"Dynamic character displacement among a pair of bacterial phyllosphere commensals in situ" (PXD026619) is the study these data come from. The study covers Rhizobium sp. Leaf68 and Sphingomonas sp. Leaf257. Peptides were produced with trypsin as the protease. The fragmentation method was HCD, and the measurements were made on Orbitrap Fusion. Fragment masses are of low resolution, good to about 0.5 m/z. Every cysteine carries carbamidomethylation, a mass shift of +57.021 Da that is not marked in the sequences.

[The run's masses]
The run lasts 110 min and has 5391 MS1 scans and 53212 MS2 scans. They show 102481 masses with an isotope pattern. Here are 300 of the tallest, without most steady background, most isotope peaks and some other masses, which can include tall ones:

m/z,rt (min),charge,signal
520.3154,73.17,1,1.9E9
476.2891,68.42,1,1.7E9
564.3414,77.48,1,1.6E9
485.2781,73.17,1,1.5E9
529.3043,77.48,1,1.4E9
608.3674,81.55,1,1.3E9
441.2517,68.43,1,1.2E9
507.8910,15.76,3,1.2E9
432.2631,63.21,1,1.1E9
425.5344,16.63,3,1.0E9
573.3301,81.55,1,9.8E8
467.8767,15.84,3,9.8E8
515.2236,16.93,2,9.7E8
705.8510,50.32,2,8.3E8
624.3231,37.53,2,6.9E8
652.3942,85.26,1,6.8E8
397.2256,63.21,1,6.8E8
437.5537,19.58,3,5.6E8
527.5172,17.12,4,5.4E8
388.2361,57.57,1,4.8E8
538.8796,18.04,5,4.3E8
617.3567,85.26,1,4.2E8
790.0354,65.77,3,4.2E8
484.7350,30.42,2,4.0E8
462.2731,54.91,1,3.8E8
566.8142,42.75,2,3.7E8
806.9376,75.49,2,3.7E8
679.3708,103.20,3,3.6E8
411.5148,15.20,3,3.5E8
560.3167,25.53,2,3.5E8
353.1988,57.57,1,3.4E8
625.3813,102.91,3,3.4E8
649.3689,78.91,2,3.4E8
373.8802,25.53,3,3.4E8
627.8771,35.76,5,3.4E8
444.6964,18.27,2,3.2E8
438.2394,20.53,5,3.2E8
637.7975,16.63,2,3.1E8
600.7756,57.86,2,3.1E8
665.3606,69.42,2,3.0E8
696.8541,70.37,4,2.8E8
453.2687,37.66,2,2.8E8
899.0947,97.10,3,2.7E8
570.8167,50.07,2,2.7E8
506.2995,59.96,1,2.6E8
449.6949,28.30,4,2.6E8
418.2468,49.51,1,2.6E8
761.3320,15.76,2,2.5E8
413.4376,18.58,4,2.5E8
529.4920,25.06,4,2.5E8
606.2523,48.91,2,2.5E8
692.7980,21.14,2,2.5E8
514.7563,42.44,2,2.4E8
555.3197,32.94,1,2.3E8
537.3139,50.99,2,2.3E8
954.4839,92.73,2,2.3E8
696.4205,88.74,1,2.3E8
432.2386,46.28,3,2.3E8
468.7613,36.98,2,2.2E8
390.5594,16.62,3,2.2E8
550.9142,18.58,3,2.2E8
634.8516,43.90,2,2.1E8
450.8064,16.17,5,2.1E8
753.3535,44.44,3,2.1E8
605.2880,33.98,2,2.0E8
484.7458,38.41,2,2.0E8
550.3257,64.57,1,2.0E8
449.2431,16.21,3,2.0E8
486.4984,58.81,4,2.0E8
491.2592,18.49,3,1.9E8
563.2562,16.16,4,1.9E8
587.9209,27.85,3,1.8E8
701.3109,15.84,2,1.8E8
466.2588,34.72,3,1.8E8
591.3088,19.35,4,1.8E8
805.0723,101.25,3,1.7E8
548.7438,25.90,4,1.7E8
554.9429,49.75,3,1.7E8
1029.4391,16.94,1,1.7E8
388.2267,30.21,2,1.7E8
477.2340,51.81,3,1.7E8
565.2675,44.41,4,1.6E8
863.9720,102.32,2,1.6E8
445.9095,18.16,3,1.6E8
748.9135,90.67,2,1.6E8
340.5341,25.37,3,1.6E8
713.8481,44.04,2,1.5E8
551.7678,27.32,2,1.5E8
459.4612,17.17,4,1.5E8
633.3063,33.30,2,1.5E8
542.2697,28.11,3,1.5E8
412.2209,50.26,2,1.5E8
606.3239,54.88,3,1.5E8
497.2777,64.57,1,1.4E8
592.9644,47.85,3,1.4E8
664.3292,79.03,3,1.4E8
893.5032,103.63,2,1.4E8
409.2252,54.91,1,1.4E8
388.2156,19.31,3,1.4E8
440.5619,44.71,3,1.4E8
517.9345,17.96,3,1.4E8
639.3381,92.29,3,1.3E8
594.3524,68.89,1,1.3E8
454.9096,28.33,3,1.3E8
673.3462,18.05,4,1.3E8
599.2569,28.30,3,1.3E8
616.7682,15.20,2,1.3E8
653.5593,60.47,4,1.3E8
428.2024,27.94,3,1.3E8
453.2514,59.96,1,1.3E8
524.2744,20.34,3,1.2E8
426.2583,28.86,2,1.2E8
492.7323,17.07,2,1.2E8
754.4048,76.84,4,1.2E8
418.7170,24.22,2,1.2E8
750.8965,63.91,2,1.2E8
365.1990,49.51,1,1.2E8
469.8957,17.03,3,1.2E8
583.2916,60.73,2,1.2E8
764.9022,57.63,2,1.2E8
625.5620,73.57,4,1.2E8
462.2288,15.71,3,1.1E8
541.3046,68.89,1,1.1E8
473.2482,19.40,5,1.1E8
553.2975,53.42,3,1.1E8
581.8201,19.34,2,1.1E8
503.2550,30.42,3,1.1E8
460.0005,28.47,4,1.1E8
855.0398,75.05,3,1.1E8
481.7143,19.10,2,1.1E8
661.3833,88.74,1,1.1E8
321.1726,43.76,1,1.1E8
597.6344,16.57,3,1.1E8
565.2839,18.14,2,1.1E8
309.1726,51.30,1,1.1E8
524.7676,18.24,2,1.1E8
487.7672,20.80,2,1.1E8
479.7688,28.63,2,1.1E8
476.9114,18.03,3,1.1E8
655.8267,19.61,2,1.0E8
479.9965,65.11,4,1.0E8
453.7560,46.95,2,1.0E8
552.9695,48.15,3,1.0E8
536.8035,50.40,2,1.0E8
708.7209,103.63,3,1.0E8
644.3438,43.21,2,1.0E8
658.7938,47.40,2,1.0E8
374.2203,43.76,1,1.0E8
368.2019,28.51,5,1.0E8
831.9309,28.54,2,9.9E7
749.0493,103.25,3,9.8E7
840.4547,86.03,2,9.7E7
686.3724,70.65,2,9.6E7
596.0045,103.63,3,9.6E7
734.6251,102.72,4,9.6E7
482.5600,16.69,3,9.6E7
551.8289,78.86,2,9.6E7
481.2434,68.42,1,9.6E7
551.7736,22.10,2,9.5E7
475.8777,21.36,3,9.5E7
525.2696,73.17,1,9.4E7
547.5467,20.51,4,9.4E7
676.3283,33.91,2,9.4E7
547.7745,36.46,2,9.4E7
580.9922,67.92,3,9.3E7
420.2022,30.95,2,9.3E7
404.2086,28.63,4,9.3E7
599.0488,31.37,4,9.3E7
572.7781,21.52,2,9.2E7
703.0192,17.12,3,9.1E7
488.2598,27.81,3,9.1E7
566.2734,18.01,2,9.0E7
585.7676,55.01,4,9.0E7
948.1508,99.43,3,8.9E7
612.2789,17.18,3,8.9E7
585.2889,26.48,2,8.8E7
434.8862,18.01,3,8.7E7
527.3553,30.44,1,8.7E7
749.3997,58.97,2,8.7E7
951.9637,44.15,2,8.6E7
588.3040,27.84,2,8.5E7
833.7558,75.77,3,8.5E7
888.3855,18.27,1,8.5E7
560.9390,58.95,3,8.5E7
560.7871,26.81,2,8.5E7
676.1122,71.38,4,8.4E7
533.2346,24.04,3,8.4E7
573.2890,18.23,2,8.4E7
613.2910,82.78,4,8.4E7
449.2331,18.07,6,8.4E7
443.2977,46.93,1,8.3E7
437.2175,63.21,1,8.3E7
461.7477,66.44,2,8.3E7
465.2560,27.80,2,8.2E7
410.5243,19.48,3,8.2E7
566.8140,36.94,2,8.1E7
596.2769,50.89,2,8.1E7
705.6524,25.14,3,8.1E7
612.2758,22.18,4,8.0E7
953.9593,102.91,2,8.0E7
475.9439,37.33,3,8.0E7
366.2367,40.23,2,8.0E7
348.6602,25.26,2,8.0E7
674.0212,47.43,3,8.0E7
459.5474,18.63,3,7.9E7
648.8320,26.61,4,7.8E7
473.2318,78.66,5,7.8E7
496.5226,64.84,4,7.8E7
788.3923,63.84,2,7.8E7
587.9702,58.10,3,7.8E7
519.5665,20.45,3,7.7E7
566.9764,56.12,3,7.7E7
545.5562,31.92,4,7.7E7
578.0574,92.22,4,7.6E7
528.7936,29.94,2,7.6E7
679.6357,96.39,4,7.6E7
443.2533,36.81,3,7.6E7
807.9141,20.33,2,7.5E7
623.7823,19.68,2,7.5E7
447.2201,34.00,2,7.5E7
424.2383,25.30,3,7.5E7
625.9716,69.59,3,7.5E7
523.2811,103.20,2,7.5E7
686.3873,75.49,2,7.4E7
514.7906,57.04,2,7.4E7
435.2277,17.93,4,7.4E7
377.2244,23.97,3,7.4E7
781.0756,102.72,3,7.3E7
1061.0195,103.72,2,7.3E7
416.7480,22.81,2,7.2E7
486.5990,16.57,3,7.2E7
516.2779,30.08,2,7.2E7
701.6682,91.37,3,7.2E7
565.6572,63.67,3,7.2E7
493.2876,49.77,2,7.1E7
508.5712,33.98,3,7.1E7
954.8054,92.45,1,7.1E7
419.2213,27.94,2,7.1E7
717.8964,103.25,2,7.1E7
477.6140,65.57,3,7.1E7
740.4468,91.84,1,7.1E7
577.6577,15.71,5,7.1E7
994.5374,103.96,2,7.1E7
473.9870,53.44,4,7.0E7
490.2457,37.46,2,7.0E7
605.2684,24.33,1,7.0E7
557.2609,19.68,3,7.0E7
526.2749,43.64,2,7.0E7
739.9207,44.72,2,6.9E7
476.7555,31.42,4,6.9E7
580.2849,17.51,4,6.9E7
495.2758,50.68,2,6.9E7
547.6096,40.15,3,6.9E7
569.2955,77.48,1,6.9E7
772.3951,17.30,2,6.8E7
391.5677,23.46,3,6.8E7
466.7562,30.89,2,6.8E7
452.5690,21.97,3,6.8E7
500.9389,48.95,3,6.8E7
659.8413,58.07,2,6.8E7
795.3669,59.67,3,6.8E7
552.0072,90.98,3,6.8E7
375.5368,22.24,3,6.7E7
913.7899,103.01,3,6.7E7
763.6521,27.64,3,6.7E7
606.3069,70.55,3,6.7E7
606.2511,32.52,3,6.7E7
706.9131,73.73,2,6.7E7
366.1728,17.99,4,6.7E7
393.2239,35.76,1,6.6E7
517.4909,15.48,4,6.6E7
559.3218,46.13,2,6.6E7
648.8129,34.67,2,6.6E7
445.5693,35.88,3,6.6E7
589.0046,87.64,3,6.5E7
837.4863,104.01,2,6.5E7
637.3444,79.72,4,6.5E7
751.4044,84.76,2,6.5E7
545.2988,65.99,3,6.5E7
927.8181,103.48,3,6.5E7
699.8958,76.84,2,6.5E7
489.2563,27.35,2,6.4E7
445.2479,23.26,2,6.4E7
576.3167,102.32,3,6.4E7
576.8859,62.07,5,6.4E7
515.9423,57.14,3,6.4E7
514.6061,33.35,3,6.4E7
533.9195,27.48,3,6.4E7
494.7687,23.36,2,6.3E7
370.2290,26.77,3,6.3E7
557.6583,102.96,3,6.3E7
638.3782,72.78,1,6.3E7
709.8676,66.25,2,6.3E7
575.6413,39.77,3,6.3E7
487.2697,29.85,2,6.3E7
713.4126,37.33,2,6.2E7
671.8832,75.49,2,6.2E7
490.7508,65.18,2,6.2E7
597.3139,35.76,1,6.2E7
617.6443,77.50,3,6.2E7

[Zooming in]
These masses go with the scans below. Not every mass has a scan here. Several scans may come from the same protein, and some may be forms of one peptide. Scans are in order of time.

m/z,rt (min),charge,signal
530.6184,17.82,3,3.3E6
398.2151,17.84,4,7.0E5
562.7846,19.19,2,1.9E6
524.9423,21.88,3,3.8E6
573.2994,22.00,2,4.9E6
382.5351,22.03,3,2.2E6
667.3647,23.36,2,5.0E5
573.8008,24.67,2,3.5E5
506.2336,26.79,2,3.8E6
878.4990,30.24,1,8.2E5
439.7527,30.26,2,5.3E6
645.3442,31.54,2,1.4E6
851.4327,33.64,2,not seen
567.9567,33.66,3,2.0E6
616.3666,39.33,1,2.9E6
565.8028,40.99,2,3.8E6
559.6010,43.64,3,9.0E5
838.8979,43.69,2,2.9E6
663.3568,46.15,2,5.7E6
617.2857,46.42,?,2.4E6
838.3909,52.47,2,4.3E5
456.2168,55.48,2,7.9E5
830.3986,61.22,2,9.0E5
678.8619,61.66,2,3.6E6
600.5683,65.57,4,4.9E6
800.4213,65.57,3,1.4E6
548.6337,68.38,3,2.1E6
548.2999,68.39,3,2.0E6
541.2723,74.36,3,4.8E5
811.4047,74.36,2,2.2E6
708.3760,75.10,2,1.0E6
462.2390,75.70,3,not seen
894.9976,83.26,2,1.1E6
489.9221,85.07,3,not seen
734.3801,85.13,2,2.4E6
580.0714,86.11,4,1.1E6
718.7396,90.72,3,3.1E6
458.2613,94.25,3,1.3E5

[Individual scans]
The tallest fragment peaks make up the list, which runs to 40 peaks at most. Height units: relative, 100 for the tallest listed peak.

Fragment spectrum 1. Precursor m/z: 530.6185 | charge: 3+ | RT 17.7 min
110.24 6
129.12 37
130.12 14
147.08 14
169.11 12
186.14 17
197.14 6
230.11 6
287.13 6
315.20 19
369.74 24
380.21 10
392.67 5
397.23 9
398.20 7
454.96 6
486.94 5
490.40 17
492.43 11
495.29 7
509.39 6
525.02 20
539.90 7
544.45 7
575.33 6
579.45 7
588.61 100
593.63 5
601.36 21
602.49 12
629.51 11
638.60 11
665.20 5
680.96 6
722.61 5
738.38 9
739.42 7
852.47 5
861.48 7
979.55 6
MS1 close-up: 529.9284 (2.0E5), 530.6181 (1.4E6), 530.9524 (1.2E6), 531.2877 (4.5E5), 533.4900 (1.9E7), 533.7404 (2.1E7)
Peaks accounted for: {"y1": 147.08, "y3": 315.20, "y6": 544.45, "y7": 601.36, "y8": 738.38, "y8(2+)": 369.74, "y10(2+)": 454.96, "y11": 979.55, "y11(2+)": 490.40, "y12(2+)": 539.90, "y13(2+)": 588.61, "y15(2+)": 680.96, "y16(3+)": 492.43, "b2": 230.11, "b3": 287.13, "b8": 739.42, "b9": 852.47, "b14(2+)": 638.60, "b16(2+)": 722.61, "y1-18": 129.12, "y13-18(2+)": 579.45, "b4-18": 397.23, "b14-18(2+)": 629.51, "precursor-18(3+)": 525.02}
Proposed peptide: DNGKPVAGLHGGTAPAK
Reliability: secure

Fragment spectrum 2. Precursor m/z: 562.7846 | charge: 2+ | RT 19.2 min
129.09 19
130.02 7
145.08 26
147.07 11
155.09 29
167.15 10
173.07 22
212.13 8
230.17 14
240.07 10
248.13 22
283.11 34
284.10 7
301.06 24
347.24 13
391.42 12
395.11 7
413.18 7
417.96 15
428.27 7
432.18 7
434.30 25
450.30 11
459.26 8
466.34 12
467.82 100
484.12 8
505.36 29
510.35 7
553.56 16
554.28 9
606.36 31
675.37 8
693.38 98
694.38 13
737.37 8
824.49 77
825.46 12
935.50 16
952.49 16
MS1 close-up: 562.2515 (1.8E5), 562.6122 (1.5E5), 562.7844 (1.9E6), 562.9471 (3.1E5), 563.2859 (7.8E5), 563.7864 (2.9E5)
Peaks accounted for: {"y1": 147.07, "y2": 248.13, "y3": 347.24, "y4": 434.30, "y5": 505.36, "y6": 606.36, "y7": 693.38, "y8": 824.49, "y8(2+)": 413.18, "y9": 952.49, "b2": 173.07, "b3": 301.06, "b4": 432.18, "y1-18": 129.09, "y2-18": 230.17, "y7-18": 675.37, "y9-17": 935.50, "y9-18(2+)": 467.82, "b2-18": 155.09, "b3-18": 283.11, "a2": 145.08, "y7 13C": 694.38, "y8 13C": 825.46}
Proposed peptide: ATQMSTASVTK
Reliability: secure

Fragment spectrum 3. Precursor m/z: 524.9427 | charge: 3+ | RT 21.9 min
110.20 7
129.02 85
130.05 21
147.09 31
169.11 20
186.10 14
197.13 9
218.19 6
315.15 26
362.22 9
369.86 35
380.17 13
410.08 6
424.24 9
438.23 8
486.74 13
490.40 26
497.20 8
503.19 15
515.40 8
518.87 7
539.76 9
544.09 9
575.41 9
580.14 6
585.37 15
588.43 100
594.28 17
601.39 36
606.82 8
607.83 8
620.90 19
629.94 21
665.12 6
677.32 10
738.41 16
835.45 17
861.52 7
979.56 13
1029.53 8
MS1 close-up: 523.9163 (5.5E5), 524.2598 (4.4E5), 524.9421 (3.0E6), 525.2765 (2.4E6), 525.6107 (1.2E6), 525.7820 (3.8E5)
Against scan 1, the neutral mass is about 17.03 Da lighter. Shared peaks include scan 1's y3, y7, y8, y8(2+), y11, y11(2+), y12(2+) and y13(2+). Shifted by that mass, divided by the ion's charge: that scan's b9 to 835.45, b14(2+) to 629.94.
Peaks accounted for: {"y1": 147.09, "y2": 218.19, "y3": 315.15, "y7": 601.39, "y8": 738.41, "y8(2+)": 369.86, "y11": 979.56, "y11(2+)": 490.40, "y12(2+)": 539.76, "y13(2+)": 588.43, "b9": 835.45, "b11": 1029.53, "b11(2+)": 515.40, "b12(2+)": 544.09, "b14(2+)": 629.94, "y1-18": 129.02, "b4-18": 380.17, "b13-18(2+)": 585.37, "b14-18(2+)": 620.90, "b10(2+) or y16(3+)": 486.74, "b6 or b13(2+)": 594.28, "precursor-18(3+)": 518.87, "imm(H)": 110.20}
Proposed peptide: DN[-17.0265]GKPVAGLHGGTAPAK
Reliability: favoured

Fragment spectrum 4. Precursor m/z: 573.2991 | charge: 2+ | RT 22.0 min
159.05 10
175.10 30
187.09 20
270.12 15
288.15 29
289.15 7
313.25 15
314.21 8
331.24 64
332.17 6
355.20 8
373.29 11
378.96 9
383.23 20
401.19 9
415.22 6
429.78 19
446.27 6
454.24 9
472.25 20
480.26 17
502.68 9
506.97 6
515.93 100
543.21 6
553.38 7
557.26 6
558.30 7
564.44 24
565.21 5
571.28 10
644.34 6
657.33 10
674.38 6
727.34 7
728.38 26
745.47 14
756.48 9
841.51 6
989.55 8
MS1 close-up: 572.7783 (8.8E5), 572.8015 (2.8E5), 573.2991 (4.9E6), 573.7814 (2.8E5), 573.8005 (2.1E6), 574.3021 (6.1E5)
Peaks accounted for: {"y1": 175.10, "y2": 331.24, "y3": 446.27, "y5": 674.38, "y6": 745.47, "y7(2+)": 429.78, "y8(2+)": 480.26, "y9(2+)": 515.93, "b2": 187.09, "b3": 288.15, "b4": 401.19, "b5": 472.25, "b6": 571.28, "y2-18": 313.25, "y4-18": 557.26, "y4-17": 558.30, "y5-17": 657.33, "y6-18": 727.34, "y6-17": 728.38, "y7-17": 841.51, "y9-18(2+)": 506.97, "b3-18": 270.12, "b4-18": 383.23, "b5-18": 454.24, "b6-18": 553.38, "a2": 159.05, "y6(2+) or a4": 373.29, "precursor-18(2+)": 564.44}
Proposed peptide: DATIAVEDRR
Reliability: secure

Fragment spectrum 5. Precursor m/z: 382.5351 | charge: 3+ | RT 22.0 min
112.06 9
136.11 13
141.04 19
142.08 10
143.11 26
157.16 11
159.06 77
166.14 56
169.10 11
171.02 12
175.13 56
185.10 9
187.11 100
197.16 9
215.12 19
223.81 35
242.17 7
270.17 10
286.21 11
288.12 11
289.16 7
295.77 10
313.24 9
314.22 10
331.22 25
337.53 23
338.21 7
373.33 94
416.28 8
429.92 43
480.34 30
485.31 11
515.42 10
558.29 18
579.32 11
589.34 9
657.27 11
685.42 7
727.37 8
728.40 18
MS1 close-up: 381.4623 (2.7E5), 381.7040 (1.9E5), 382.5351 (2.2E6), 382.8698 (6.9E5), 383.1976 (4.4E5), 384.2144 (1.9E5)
The same neutral mass as scan 4, at another charge and at about the same time. Recurring here: scan 4's b2, b3, y1, y2, y7(2+) and y8(2+).
Peaks accounted for: {"y1": 175.13, "y2": 331.22, "y2(2+)": 166.14, "y3(2+)": 223.81, "y6(2+)": 373.33, "y7(2+)": 429.92, "y8(2+)": 480.34, "b2": 187.11, "b3": 288.12, "b6(2+)": 286.21, "y2-18": 313.24, "y2-17": 314.22, "y4-17": 558.29, "y6-18": 727.37, "b2-18": 169.10, "b3-18": 270.17, "a2": 159.06}
Proposed peptide: DATIAVEDRR
Reliability: secure

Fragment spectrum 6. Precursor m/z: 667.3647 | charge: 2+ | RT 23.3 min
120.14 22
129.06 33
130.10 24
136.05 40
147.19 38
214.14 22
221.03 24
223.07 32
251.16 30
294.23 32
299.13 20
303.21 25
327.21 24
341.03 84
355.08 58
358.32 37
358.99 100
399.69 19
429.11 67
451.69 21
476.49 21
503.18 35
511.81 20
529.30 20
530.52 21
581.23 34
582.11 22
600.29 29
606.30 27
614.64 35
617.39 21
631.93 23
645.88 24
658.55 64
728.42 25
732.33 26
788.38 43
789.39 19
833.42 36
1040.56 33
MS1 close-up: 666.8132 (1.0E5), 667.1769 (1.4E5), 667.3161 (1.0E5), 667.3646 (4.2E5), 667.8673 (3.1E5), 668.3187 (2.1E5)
Peaks accounted for: {"y1": 147.19, "y2": 294.23, "y6": 606.30, "y11(2+)": 581.23, "y12(2+)": 631.93, "b6": 600.29, "b7": 728.42, "b11": 1040.56, "y1-18": 129.06, "b4-18": 327.21, "precursor-18(2+)": 658.55, "imm(F)": 120.14}
Proposed peptide: ATTAVRQPGSAFK
Reliability: secure

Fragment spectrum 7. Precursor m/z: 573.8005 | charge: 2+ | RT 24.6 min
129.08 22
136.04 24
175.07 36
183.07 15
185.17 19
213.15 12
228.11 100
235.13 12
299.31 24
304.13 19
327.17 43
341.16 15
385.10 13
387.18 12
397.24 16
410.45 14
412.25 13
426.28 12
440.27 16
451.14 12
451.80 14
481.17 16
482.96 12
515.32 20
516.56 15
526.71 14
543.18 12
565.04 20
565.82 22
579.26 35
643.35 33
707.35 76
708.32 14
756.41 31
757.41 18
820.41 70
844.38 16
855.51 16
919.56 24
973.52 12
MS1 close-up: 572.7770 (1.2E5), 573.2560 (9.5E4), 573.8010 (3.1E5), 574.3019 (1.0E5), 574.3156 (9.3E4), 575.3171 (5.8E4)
Peaks accounted for: {"y1": 175.07, "y2": 304.13, "y3": 451.14, "y4": 579.26, "y5": 707.35, "y6": 820.41, "y7": 919.56, "b2": 129.08, "b3": 228.11, "b4": 327.17, "b5": 440.27, "a5": 412.25, "precursor-18(2+)": 565.04, "y5 13C": 708.32}
Proposed peptide: AGVVIQQM[+15.9949]ER
Reliability: secure

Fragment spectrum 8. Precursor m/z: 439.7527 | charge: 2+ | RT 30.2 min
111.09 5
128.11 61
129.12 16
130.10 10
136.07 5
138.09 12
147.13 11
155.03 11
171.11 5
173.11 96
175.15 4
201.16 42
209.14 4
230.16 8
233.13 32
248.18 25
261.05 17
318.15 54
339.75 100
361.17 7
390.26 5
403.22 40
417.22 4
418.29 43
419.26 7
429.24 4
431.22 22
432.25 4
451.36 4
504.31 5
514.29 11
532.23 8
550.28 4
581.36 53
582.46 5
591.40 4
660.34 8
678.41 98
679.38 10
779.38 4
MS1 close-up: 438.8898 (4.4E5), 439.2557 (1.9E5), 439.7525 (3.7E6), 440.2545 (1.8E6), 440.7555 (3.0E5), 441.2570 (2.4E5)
Peaks accounted for: {"y1": 147.13, "y2": 248.18, "y3": 361.17, "y4": 418.29, "y5": 581.36, "y6": 678.41, "y6(2+)": 339.75, "y7": 779.38, "y7(2+)": 390.26, "b2": 201.16, "y2-18": 230.16, "y6-18": 660.34, "a2": 173.11, "imm(Y)": 136.07, "y4 13C": 419.26, "y5 13C": 582.46, "y6 13C": 679.38}
Proposed peptide: VTPYGITK
Reliability: secure

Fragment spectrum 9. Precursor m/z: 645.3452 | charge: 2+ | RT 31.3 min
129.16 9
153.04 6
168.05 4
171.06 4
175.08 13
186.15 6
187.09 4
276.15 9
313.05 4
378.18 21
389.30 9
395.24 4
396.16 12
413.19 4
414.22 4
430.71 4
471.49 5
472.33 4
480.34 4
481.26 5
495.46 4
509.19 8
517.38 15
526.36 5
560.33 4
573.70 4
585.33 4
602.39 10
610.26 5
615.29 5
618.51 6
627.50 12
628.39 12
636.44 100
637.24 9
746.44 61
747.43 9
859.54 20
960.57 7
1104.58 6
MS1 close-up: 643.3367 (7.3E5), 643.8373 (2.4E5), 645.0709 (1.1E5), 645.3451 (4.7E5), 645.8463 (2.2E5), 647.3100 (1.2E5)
Peaks accounted for: {"y1": 175.08, "y2": 276.15, "y3": 389.30, "y4": 517.38, "y6": 746.44, "y7": 859.54, "y8": 960.57, "y10": 1104.58, "b2": 186.15, "b2-18": 168.05, "b4-17": 313.05, "b5-18": 413.19, "b5-17": 414.22, "b6-18": 526.36, "precursor-18(2+)": 636.44, "y6 13C": 747.43}
Proposed peptide: QGGSTITQQITR
Reliability: secure

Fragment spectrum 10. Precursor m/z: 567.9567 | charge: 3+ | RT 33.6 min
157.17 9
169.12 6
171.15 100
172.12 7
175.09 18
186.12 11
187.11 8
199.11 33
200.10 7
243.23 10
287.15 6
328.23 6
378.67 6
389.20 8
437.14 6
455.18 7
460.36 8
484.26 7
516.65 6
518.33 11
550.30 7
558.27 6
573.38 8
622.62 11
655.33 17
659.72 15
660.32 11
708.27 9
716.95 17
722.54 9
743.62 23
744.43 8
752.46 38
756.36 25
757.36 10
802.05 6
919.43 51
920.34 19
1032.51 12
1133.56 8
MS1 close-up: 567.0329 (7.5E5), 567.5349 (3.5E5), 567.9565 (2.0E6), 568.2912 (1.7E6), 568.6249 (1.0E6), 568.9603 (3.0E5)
Peaks accounted for: {"y1": 175.09, "y3": 389.20, "y4": 518.33, "y5": 655.33, "y5(2+)": 328.23, "y6": 756.36, "y7": 919.43, "y7(2+)": 460.36, "y8": 1032.51, "y8(2+)": 516.65, "y9": 1133.56, "y11(2+)": 659.72, "y12(2+)": 716.95, "y13(2+)": 752.46, "y14(2+)": 802.05, "b2": 199.11, "y1-18": 157.17, "y9-18(2+)": 558.27, "a2": 171.15, "y6 13C": 757.36, "y7 13C": 920.34}
Proposed peptide: VVANGQTIYTHEVDR
Reliability: secure

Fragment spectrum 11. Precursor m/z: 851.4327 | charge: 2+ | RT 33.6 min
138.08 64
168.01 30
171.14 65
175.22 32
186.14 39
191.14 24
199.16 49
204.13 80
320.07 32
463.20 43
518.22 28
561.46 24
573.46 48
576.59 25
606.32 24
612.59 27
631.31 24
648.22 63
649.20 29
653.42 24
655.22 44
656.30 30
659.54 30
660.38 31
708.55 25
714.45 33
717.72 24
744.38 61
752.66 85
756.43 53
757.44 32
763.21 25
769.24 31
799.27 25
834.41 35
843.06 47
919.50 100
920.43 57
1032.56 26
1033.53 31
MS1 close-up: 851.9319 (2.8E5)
Same neutral mass as scan 10, at another charge and at about the same time. The peaks in common include that scan's b2, y1, y4, y5, y6, y7, y8 and y13(2+).
Peaks accounted for: {"y1": 175.22, "y4": 518.22, "y5": 655.22, "y6": 756.43, "y7": 919.50, "y8": 1032.56, "y10(2+)": 631.31, "y13(2+)": 752.66, "b2": 199.16, "b7-17": 653.42, "a2": 171.14, "y6 13C": 757.44, "y7 13C": 920.43}
Proposed peptide: VVANGQTIYTHEVDR
Reliability: secure

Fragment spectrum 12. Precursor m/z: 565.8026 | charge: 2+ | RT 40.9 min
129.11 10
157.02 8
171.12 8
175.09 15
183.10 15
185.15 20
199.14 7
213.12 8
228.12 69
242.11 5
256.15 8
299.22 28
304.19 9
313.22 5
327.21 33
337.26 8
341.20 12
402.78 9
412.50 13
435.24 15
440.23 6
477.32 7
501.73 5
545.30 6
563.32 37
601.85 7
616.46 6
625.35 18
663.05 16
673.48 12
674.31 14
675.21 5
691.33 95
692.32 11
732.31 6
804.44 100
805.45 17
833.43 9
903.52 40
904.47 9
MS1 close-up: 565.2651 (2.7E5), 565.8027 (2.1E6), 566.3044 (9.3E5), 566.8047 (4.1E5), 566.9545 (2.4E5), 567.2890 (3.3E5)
Relative to scan 7, this peptide measures about 16.00 Da lighter. The peaks in common include that scan's b2, b3, b4, b5, y1 and y2. Moved by the same mass: that scan's y3 to 435.24, y4 to 563.32, y5 to 691.33, y6 to 804.44, y7 to 903.52.
Peaks accounted for: {"y1": 175.09, "y2": 304.19, "y3": 435.24, "y4": 563.32, "y5": 691.33, "y6": 804.44, "y6(2+)": 402.78, "y7": 903.52, "y8(2+)": 501.73, "b2": 129.11, "b3": 228.12, "b4": 327.21, "b5": 440.23, "y4-18": 545.30, "y5-17": 674.31, "y5-18(2+)": 337.26, "a4": 299.22, "y5-17 13C": 675.21, "y5 13C": 692.32, "y6 13C": 805.45, "y7 13C": 904.47}
Proposed peptide: AGVVIQQMER
Reliability: secure

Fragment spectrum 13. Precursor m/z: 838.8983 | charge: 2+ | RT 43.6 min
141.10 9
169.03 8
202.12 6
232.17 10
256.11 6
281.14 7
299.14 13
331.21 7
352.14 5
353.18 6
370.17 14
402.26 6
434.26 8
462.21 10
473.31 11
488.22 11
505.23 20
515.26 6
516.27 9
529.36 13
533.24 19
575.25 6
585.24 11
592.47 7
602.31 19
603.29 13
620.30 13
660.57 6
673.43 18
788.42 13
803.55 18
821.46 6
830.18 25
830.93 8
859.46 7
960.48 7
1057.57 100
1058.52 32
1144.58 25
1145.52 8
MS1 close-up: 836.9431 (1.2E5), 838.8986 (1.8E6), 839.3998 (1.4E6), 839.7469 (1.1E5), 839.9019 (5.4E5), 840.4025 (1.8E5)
Peaks accounted for: {"y2": 232.17, "y3": 331.21, "y4": 402.26, "y5": 473.31, "y7": 673.43, "y8": 788.42, "y9": 859.46, "y10": 960.48, "y11": 1057.57, "y11(2+)": 529.36, "y12": 1144.58, "y16(2+)": 803.55, "b2": 169.03, "b3": 256.11, "b4": 370.17, "b5": 533.24, "b6": 620.30, "y6-17": 585.24, "b4-18": 352.14, "b4-17": 353.18, "b5-18": 515.26, "b5-17": 516.27, "a2": 141.10, "a5": 505.23, "y6 or b6-18": 602.31, "precursor-18(2+)": 830.18, "y11 13C": 1058.52, "y12 13C": 1145.52}
Proposed peptide: APSNYSPTADAEAAVGR
Reliability: secure

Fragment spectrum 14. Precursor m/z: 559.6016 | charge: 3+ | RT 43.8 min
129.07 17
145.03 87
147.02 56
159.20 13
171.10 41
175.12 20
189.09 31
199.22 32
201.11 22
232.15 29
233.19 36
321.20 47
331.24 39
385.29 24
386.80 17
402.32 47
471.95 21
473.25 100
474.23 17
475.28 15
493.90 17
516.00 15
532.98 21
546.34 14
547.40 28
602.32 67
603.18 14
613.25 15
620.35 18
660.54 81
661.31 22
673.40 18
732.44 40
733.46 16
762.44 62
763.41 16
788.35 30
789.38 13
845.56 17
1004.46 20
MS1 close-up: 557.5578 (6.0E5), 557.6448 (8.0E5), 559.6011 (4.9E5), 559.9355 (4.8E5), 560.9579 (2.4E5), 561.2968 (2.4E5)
The same neutral mass as scan 13, at another charge and at about the same time. Recurring here: that scan's b6, y2, y3, y4, y5, y7 and y8.
Peaks accounted for: {"y1": 175.12, "y2": 232.15, "y3": 331.24, "y4": 402.32, "y5": 473.25, "y6": 602.32, "y7": 673.40, "y8": 788.35, "b6": 620.35, "b10": 1004.46, "y4-17": 385.29, "y10-18(2+)": 471.95, "b10-18(2+)": 493.90, "y5 13C": 474.23, "y6 13C": 603.18, "y8 13C": 789.38}
Proposed peptide: APSNYSPTADAEAAVGR
Reliability: secure

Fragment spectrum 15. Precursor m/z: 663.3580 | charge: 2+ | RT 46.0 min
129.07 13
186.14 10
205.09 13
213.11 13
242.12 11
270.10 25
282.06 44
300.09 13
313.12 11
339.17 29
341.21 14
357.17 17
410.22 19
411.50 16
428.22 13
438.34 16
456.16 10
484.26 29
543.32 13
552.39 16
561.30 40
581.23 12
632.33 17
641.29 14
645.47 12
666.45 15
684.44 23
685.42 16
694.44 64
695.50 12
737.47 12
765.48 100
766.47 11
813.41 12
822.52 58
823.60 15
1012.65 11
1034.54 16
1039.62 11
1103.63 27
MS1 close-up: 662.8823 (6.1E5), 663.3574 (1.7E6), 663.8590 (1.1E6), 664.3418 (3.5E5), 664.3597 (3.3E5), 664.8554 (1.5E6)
Peaks accounted for: {"y2": 205.09, "y6": 561.30, "y7": 632.33, "b4": 484.26, "b5": 581.23, "b6": 694.44, "b7": 765.48, "b8": 822.52, "b10": 1034.54, "b11-18": 1103.63, "a6": 666.45, "a7": 737.47, "b6 13C": 695.50, "b7 13C": 766.47, "b8 13C": 823.60}
Proposed peptide: VRVEPIAGPDSVS
Reliability: probable

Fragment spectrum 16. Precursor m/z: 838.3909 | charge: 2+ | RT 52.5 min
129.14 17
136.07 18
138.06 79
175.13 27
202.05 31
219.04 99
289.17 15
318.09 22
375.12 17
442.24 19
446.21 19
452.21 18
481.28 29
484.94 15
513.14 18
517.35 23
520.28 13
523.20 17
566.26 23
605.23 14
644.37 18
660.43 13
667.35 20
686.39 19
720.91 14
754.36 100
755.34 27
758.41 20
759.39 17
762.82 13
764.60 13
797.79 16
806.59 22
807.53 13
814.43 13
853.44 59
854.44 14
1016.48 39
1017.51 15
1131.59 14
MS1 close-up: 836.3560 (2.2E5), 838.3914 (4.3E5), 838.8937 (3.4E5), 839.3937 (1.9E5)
Peaks accounted for: {"y1": 175.13, "y2": 289.17, "y3": 452.21, "y4": 566.26, "y5": 667.35, "y6": 754.36, "y7": 853.44, "y8": 1016.48, "y9": 1131.59, "b2": 219.04, "b3": 318.09, "b4": 375.12, "b7": 660.43, "a6": 517.35, "imm(Y)": 136.07, "y6 13C": 755.34, "y7 13C": 854.44, "y8 13C": 1017.51}
Proposed peptide: AM[+15.9949]VGGLDYVSTNYNR
Reliability: secure

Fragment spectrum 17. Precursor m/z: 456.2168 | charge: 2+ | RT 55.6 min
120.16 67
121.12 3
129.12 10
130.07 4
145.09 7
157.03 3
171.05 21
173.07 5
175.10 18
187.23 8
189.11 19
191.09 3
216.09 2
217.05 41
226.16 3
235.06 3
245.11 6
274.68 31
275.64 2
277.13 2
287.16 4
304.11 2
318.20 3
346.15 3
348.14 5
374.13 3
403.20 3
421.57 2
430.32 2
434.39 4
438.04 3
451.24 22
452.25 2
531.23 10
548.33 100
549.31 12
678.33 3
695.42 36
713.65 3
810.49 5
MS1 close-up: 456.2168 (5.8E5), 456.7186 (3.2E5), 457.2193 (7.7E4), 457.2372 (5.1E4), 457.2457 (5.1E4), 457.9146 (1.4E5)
Peaks accounted for: {"y1": 175.10, "y2": 304.11, "y3": 451.24, "y4": 548.33, "y4(2+)": 274.68, "y5": 695.42, "y6": 810.49, "b2": 217.05, "y2-17": 287.16, "y4-17": 531.23, "y5-17": 678.33, "b3-18": 346.15, "a2": 189.11, "imm(F)": 120.16, "y3 13C": 452.25, "y4 13C": 549.31}
Proposed peptide: TDFPFER
Reliability: secure

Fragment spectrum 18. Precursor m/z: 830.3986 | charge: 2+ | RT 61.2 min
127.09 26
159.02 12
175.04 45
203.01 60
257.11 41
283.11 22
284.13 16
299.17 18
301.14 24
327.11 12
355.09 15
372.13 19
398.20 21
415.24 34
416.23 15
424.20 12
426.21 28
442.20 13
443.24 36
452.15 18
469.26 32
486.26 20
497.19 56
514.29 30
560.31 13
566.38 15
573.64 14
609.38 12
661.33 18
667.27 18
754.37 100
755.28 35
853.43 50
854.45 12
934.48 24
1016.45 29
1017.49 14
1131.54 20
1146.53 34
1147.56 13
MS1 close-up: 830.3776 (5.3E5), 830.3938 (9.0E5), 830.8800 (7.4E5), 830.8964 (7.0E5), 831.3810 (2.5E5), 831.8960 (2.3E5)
Compared with scan 16, the neutral mass is about 15.98 Da lighter. The peaks in common include scan 16's y3, y5, y6, y7, y8 and y9. Moved by the same mass: scan 16's b2 to 203.01.
Peaks accounted for: {"y3": 452.15, "y5": 667.27, "y6": 754.37, "y7": 853.43, "y8": 1016.45, "y9": 1131.54, "b2": 203.01, "b5-18": 398.20, "a2 or y1": 175.04, "y4 or y9(2+)": 566.38, "y6 13C": 755.28, "y7 13C": 854.45, "y8 13C": 1017.49}
Proposed peptide: AMVGGLDYVSTNYNR
Reliability: probable

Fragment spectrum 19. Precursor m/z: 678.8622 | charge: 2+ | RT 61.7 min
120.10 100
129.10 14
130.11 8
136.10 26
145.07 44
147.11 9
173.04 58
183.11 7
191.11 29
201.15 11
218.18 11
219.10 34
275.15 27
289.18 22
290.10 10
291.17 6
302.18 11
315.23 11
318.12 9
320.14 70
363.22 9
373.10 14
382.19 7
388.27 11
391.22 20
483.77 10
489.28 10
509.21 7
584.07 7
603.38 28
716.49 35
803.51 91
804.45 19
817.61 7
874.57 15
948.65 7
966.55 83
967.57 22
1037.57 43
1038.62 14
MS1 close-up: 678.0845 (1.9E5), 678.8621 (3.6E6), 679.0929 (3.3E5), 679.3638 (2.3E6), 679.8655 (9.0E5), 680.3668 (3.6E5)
Peaks accounted for: {"y1": 147.11, "y2": 218.18, "y3": 289.18, "y4": 388.27, "y5": 489.28, "y6": 603.38, "y7": 716.49, "y8": 803.51, "y9": 966.55, "y9(2+)": 483.77, "y10": 1037.57, "b2": 173.04, "b3": 320.14, "b4": 391.22, "y1-18": 129.10, "y2-17": 201.15, "y9-18": 948.65, "y11-18(2+)": 584.07, "b3-18": 302.18, "b4-18": 373.10, "a2": 145.07, "a4": 363.22, "imm(F)": 120.10, "imm(Y)": 136.10, "y8 13C": 804.45, "y9 13C": 967.57, "y10 13C": 1038.62}
Proposed peptide: TAFAYSLNTVAAK
Reliability: secure

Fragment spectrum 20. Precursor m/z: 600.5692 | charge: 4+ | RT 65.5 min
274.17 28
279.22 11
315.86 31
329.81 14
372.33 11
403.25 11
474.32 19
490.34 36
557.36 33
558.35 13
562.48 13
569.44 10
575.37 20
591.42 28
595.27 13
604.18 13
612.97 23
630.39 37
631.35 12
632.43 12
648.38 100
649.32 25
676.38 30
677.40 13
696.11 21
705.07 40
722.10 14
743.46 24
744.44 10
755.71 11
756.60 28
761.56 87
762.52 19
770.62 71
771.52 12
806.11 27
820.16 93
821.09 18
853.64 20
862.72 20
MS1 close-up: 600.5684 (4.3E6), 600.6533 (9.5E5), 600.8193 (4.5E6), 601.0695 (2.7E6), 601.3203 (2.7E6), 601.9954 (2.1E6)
Peaks accounted for: {"y2": 274.17, "y3": 403.25, "y4": 490.34, "y5": 591.42, "y6": 648.38, "y16(2+)": 862.72, "b4": 474.32, "b5": 575.37, "b6": 676.38, "b11(2+)": 612.97, "b13(2+)": 705.07, "b14(2+)": 770.62, "b15(2+)": 820.16, "y6-18": 630.39, "y7-18": 743.46, "y16-18(2+)": 853.64, "b5-18": 557.36, "b13-18(2+)": 696.11, "y7 or b14-18(2+)": 761.56, "y6 13C": 649.32, "b6 13C": 677.40}
Proposed peptide: RFGITTPVNTHPSMVLGTSEVR
Reliability: secure

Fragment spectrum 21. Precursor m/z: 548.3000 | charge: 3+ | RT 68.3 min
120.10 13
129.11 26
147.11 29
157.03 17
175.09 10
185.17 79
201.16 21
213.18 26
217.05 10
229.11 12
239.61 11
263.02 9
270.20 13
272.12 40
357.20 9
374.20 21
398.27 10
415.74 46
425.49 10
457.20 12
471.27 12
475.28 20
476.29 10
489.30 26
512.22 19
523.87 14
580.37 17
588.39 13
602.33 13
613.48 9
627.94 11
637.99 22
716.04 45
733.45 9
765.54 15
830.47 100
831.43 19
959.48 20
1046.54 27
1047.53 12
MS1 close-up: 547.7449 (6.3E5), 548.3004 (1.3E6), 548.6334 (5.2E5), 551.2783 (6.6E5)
Peaks accounted for: {"y1": 175.09, "y3": 374.20, "y4": 489.30, "y5": 602.33, "y6": 733.45, "y7": 830.47, "y7(2+)": 415.74, "y8": 959.48, "y9": 1046.54, "y9(2+)": 523.87, "y10(2+)": 580.37, "y11(2+)": 637.99, "y13(2+)": 716.04, "y14(2+)": 765.54, "b2": 213.18, "b3": 270.20, "y1-18": 157.03, "y2-17": 229.11, "y3-17": 357.20, "b8-18(2+)": 398.27, "a2": 185.17, "y4-18 or y8-18(2+)": 471.27, "y7 13C": 831.43, "y9 13C": 1047.53}
Proposed peptide: IVGVDLSEPMLDKAR
Reliability: secure

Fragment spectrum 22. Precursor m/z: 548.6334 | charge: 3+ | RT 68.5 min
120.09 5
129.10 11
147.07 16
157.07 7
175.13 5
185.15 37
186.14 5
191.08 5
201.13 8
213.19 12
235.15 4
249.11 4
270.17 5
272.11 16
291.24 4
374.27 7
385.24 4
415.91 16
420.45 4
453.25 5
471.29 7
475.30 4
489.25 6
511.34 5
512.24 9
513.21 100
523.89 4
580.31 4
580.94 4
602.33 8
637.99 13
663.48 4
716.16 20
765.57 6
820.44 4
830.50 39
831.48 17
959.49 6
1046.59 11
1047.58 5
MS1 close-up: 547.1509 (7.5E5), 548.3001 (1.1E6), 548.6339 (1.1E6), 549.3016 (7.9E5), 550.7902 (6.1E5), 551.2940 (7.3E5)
Peaks accounted for: {"y1": 175.13, "y3": 374.27, "y4": 489.25, "y5": 602.33, "y7": 830.50, "y7(2+)": 415.91, "y8": 959.49, "y9": 1046.59, "y9(2+)": 523.89, "y11(2+)": 637.99, "y13(2+)": 716.16, "y14(2+)": 765.57, "b2": 213.19, "b3": 270.17, "y1-18": 157.07, "b10-18(2+)": 512.24, "a2": 185.15, "y7 13C": 831.48, "y9 13C": 1047.58}
Proposed peptide: IVGVDLSEPMLDKAR with an M+1 precursor
Reliability: secure

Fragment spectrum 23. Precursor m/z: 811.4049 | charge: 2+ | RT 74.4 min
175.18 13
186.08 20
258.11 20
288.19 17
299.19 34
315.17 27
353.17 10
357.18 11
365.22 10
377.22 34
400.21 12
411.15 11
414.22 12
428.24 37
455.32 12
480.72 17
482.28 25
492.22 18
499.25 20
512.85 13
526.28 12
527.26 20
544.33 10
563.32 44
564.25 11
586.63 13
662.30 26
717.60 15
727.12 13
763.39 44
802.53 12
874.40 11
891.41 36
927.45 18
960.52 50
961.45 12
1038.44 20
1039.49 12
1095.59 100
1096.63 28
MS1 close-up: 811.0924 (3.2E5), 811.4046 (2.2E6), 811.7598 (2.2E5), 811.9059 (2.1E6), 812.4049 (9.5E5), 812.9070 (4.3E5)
Peaks accounted for: {"y1": 175.18, "y3": 377.22, "y4": 492.22, "y5": 563.32, "y6": 662.30, "y7": 763.39, "y8": 891.41, "y9": 1038.44, "y10": 1095.59, "b3": 299.19, "b4": 428.24, "b5": 527.26, "b9": 960.52, "y8-17": 874.40, "b4-17": 411.15, "a4": 400.21, "a5": 499.25, "precursor-18(2+)": 802.53, "y5 13C": 564.25, "b9 13C": 961.45, "y9 13C": 1039.49, "y10 13C": 1096.63}
Proposed peptide: LGQEVGFQTVADMAR
Reliability: secure

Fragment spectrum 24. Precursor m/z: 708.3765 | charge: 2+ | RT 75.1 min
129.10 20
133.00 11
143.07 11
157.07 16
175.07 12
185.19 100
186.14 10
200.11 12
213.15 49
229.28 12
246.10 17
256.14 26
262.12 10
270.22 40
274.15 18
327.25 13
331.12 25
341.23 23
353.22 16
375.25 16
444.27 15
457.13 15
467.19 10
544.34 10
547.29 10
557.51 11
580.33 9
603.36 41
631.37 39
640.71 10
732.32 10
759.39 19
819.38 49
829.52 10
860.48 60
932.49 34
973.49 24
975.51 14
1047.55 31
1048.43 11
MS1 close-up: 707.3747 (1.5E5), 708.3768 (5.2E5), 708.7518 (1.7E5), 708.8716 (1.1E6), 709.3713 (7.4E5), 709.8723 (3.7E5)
Compared with scan 21, the neutral mass is about 227.14 Da lighter. Recurring here: that scan's b2 and b3. Moved by the same mass: that scan's y4 to 262.12 (y2 here), y5 to 375.25 (y3 here), y7 to 603.36 (y5 here), y8 to 732.32 (y6 here), y9 to 819.38 (y7 here).
Peaks accounted for: {"y2": 262.12, "y3": 375.25, "y5": 603.36, "y6": 732.32, "y7": 819.38, "y8": 932.49, "y9": 1047.55, "b2": 213.15, "b3": 270.22, "y1-18": 129.10, "a2": 185.19, "a4": 341.23, "y9 13C": 1048.43}
Proposed peptide: IVGVDLSEPMLDK
Reliability: secure

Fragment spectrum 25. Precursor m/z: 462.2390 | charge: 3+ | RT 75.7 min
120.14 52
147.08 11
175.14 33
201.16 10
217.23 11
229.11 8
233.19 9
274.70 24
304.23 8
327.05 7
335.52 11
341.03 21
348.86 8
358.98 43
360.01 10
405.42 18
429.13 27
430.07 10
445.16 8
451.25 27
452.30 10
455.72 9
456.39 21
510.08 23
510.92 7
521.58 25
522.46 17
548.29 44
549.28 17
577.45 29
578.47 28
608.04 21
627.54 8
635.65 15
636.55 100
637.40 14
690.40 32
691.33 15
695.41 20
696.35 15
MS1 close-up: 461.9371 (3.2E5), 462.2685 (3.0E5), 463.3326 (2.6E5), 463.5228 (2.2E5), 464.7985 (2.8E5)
Against scan 17, this peptide measures about 473.28 Da heavier. The peaks in common include scan 17's y1, y2, y3, y4, y4(2+) and y5. Shifted by that mass: scan 17's b2 to 690.40 (b6 here).
Peaks accounted for: {"y1": 175.14, "y2": 304.23, "y3": 451.25, "y4": 548.29, "y4(2+)": 274.70, "y5": 695.41, "y9(2+)": 608.04, "y10(2+)": 636.55, "b6": 690.40, "imm(F)": 120.14, "y3 13C": 452.30, "y4 13C": 549.28, "b6 13C": 691.33}
Proposed peptide: LGFRTDFPFER
Reliability: secure

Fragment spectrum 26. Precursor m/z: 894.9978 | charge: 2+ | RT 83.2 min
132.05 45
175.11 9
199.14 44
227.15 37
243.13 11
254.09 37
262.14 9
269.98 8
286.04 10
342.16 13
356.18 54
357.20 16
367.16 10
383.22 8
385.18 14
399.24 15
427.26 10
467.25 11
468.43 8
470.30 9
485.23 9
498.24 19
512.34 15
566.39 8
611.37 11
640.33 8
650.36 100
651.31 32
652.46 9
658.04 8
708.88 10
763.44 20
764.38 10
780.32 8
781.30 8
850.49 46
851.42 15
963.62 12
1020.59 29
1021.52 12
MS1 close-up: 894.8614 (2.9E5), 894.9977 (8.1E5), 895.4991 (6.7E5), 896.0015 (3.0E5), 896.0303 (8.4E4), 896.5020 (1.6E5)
Peaks accounted for: {"y1": 175.11, "y2": 262.14, "y5": 650.36, "y6": 763.44, "y7": 850.49, "y8": 963.62, "y9": 1020.59, "b2": 227.15, "b3": 356.18, "b5": 512.34, "b6": 611.37, "a2": 199.14, "a4": 427.26, "a7": 640.33, "b3 13C": 357.20, "y5 13C": 651.31, "y6 13C": 764.38, "y7 13C": 851.42, "y9 13C": 1021.52}
Proposed peptide: IIEVGVGTGISLPQYSR
Reliability: secure

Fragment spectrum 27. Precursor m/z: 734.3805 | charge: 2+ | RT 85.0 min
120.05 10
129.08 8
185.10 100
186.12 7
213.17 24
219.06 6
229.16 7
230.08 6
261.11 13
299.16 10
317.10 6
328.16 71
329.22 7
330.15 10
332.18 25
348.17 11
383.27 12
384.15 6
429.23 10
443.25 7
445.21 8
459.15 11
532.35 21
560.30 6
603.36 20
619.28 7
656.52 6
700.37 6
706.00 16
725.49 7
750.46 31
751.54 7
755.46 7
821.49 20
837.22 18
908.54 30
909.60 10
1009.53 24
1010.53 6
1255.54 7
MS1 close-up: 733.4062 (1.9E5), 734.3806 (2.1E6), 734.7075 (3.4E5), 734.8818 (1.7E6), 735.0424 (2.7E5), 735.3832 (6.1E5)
Peaks accounted for: {"y2": 261.11, "y3": 332.18, "y4": 445.21, "y5": 532.35, "y6": 603.36, "y7": 750.46, "y8": 821.49, "y9": 908.54, "y10": 1009.53, "y12": 1255.54, "b2": 213.17, "b3": 328.16, "b4": 459.15, "b5": 560.30, "y1-18": 129.08, "b7-18": 700.37, "a2": 185.10, "a6": 619.28, "precursor-18(2+)": 725.49, "imm(F)": 120.05, "y7 13C": 751.54, "y9 13C": 909.60, "y10 13C": 1010.53}
Proposed peptide: VIDMTSAFASIANK
Reliability: secure

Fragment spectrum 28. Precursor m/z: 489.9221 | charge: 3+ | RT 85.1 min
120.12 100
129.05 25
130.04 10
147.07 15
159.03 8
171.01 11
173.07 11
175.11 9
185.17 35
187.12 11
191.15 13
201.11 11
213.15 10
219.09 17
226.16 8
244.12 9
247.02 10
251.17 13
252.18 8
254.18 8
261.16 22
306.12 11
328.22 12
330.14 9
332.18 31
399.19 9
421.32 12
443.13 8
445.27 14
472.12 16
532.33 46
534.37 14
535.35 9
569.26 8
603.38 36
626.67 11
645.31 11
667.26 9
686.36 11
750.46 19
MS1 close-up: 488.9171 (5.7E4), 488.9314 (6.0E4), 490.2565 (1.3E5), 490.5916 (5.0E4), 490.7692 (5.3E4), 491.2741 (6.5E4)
The same neutral mass as scan 27, in a different charge state and at about the same time. The peaks in common include that scan's b2, b3, y2, y3, y4, y5, y6 and y7.
Peaks accounted for: {"y1": 147.07, "y2": 261.16, "y3": 332.18, "y4": 445.27, "y5": 532.33, "y6": 603.38, "y7": 750.46, "b2": 213.15, "b3": 328.22, "b11(2+)": 569.26, "y2-17": 244.12, "a2": 185.17, "imm(F)": 120.12}
Proposed peptide: VIDMTSAFASIANK
Reliability: secure

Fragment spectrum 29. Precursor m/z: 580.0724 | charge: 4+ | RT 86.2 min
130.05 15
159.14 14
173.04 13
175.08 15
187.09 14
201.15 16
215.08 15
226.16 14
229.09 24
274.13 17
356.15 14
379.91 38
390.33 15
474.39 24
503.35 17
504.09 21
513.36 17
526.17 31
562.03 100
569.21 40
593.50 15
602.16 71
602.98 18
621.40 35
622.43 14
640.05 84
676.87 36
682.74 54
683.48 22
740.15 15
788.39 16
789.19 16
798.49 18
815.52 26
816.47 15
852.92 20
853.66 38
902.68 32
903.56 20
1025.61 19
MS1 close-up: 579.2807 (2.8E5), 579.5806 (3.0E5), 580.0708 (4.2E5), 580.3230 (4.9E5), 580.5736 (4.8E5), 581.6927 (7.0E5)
Peaks accounted for: {"y1": 175.08, "y2": 274.13, "y4": 474.39, "y5": 621.40, "y6(2+)": 379.91, "y7": 815.52, "y9": 1025.61, "y9(2+)": 513.36, "y10(2+)": 562.03, "y14(2+)": 788.39, "y14(3+)": 526.17, "y15(2+)": 852.92, "y15(3+)": 569.21, "y16(2+)": 902.68, "y16(3+)": 602.16, "y17(3+)": 640.05, "b2": 173.04, "b4(2+)": 201.15, "y7-17": 798.49, "y5 13C": 622.43, "y7 13C": 816.47}
Proposed peptide: GDVELVESRPLPPLGHFSLVR
Reliability: secure

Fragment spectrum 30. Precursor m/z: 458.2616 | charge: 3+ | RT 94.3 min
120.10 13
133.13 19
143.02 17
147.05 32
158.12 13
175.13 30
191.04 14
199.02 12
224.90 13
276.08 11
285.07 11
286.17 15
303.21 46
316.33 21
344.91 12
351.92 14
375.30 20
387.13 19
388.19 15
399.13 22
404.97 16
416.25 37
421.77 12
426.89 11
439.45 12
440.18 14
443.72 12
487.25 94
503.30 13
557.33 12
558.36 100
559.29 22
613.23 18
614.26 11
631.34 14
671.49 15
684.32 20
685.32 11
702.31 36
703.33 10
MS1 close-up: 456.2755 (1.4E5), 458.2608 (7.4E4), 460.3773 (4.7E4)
Peaks accounted for: {"y1": 175.13, "y3": 303.21, "y4": 416.25, "y5": 487.25, "y6": 558.36, "y7": 671.49, "b5": 503.30, "b7": 631.34, "b7(2+)": 316.33, "b8": 702.31, "b8(2+)": 351.92, "b10(2+)": 443.72, "y3-17": 286.17, "b4-17": 387.13, "b6-17": 557.33, "b8-18": 684.32, "a2 or y1-17": 158.12, "imm(F)": 120.10, "y6 13C": 559.29, "b8-18 13C": 685.32, "b8 13C": 703.33}
Proposed peptide: QGFAVAGALAALGAR
Reliability: secure

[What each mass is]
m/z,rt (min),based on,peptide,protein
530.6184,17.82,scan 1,DNGKPVAGLHGGTAPAK,a variant or close relative of peptidoglycan glycosyltransferase (A0ABU5LR00)
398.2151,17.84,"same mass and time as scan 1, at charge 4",DNGKPVAGLHGGTAPAK,a variant or close relative of peptidoglycan glycosyltransferase (A0ABU5LR00)
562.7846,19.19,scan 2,ATQMSTASVTK,Methyltransferase domain-containing protein (A0A7Y7URE4)
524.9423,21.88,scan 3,DN[-17.0265]GKPVAGLHGGTAPAK (uncertain),"a variant or close relative of peptidoglycan glycosyltransferase (A0ABU5LR00), if the peptide is right"
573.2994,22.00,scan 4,DATIAVEDRR,peptidoglycan glycosyltransferase (A0ABU5LR00)
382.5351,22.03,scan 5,DATIAVEDRR,peptidoglycan glycosyltransferase (A0ABU5LR00)
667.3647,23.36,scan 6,ATTAVRQPGSAFK,peptidoglycan glycosyltransferase (A0ABU5LR00)
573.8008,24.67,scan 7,AGVVIQQM[+15.9949]ER,peptidoglycan glycosyltransferase (A0ABU5LR00)
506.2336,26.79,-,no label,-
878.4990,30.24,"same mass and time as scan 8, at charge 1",VTPYGITK,peptidoglycan glycosyltransferase (A0ABU5LR00)
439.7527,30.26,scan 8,VTPYGITK,peptidoglycan glycosyltransferase (A0ABU5LR00)
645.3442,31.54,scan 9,QGGSTITQQITR,peptidoglycan glycosyltransferase (A0ABU5LR00)
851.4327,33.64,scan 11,VVANGQTIYTHEVDR,peptidoglycan glycosyltransferase (A0ABU5LR00)
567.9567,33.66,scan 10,VVANGQTIYTHEVDR,peptidoglycan glycosyltransferase (A0ABU5LR00)
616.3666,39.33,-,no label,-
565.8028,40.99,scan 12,AGVVIQQMER,peptidoglycan glycosyltransferase (A0ABU5LR00)
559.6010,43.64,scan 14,APSNYSPTADAEAAVGR,peptidoglycan glycosyltransferase (A0ABU5LR00)
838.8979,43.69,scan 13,APSNYSPTADAEAAVGR,peptidoglycan glycosyltransferase (A0ABU5LR00)
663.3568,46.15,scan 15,VRVEPIAGPDSVS,lgt
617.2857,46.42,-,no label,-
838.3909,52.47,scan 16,AM[+15.9949]VGGLDYVSTNYNR,peptidoglycan glycosyltransferase (A0ABU5LR00)
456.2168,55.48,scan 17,TDFPFER,Methyltransferase domain-containing protein (A0A7Y7URE4)
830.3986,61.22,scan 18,AMVGGLDYVSTNYNR,peptidoglycan glycosyltransferase (A0ABU5LR00)
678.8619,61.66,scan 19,TAFAYSLNTVAAK,peptidoglycan glycosyltransferase (A0ABU5LR00)
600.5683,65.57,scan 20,RFGITTPVNTHPSMVLGTSEVR,peptidoglycan glycosyltransferase (A0ABU5LR00)
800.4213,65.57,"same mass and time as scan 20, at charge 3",RFGITTPVNTHPSMVLGTSEVR,peptidoglycan glycosyltransferase (A0ABU5LR00)
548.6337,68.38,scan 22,IVGVDLSEPMLDKAR with an M+1 precursor,Methyltransferase domain-containing protein (A0A7Y7URE4)
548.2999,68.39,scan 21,IVGVDLSEPMLDKAR,Methyltransferase domain-containing protein (A0A7Y7URE4)
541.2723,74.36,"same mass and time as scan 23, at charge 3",LGQEVGFQTVADMAR,peptidoglycan glycosyltransferase (A0ABU5LR00)
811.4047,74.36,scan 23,LGQEVGFQTVADMAR,peptidoglycan glycosyltransferase (A0ABU5LR00)
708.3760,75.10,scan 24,IVGVDLSEPMLDK,Methyltransferase domain-containing protein (A0A7Y7URE4)
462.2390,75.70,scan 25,LGFRTDFPFER,Methyltransferase domain-containing protein (A0A7Y7URE4)
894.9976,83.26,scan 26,IIEVGVGTGISLPQYSR,Methyltransferase domain-containing protein (A0A7Y7URE4)
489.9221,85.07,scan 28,VIDMTSAFASIANK,peptidoglycan glycosyltransferase (A0ABU5LR00)
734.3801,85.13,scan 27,VIDMTSAFASIANK,peptidoglycan glycosyltransferase (A0ABU5LR00)
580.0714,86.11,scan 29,GDVELVESRPLPPLGHFSLVR,Methyltransferase domain-containing protein (A0A7Y7URE4)
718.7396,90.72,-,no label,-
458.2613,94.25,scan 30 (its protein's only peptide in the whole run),QGFAVAGALAALGAR,coaBC (rests on one peptide)

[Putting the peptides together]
- Scans 1, 4, 5, 6, 7, 8, 9, 10, 11, 12, 13, 14, 16, 18, 19, 20, 23, 27 and 28: 13 peptides of peptidoglycan glycosyltransferase (N4G62_10090, A0ABU5LR00, Sphingomonas sanguinis) or of its close relatives. Scan 3 may belong here too.
- Scans 2, 17, 21, 22, 24, 25, 26 and 29: 7 peptides of Methyltransferase domain-containing protein (HKX05_03970, A0A7Y7URE4, Sphingomonas sanguinis). These scans cover residues 2-12, 47-63, 67-81, 169-179 and 188-208 of its 221 residues.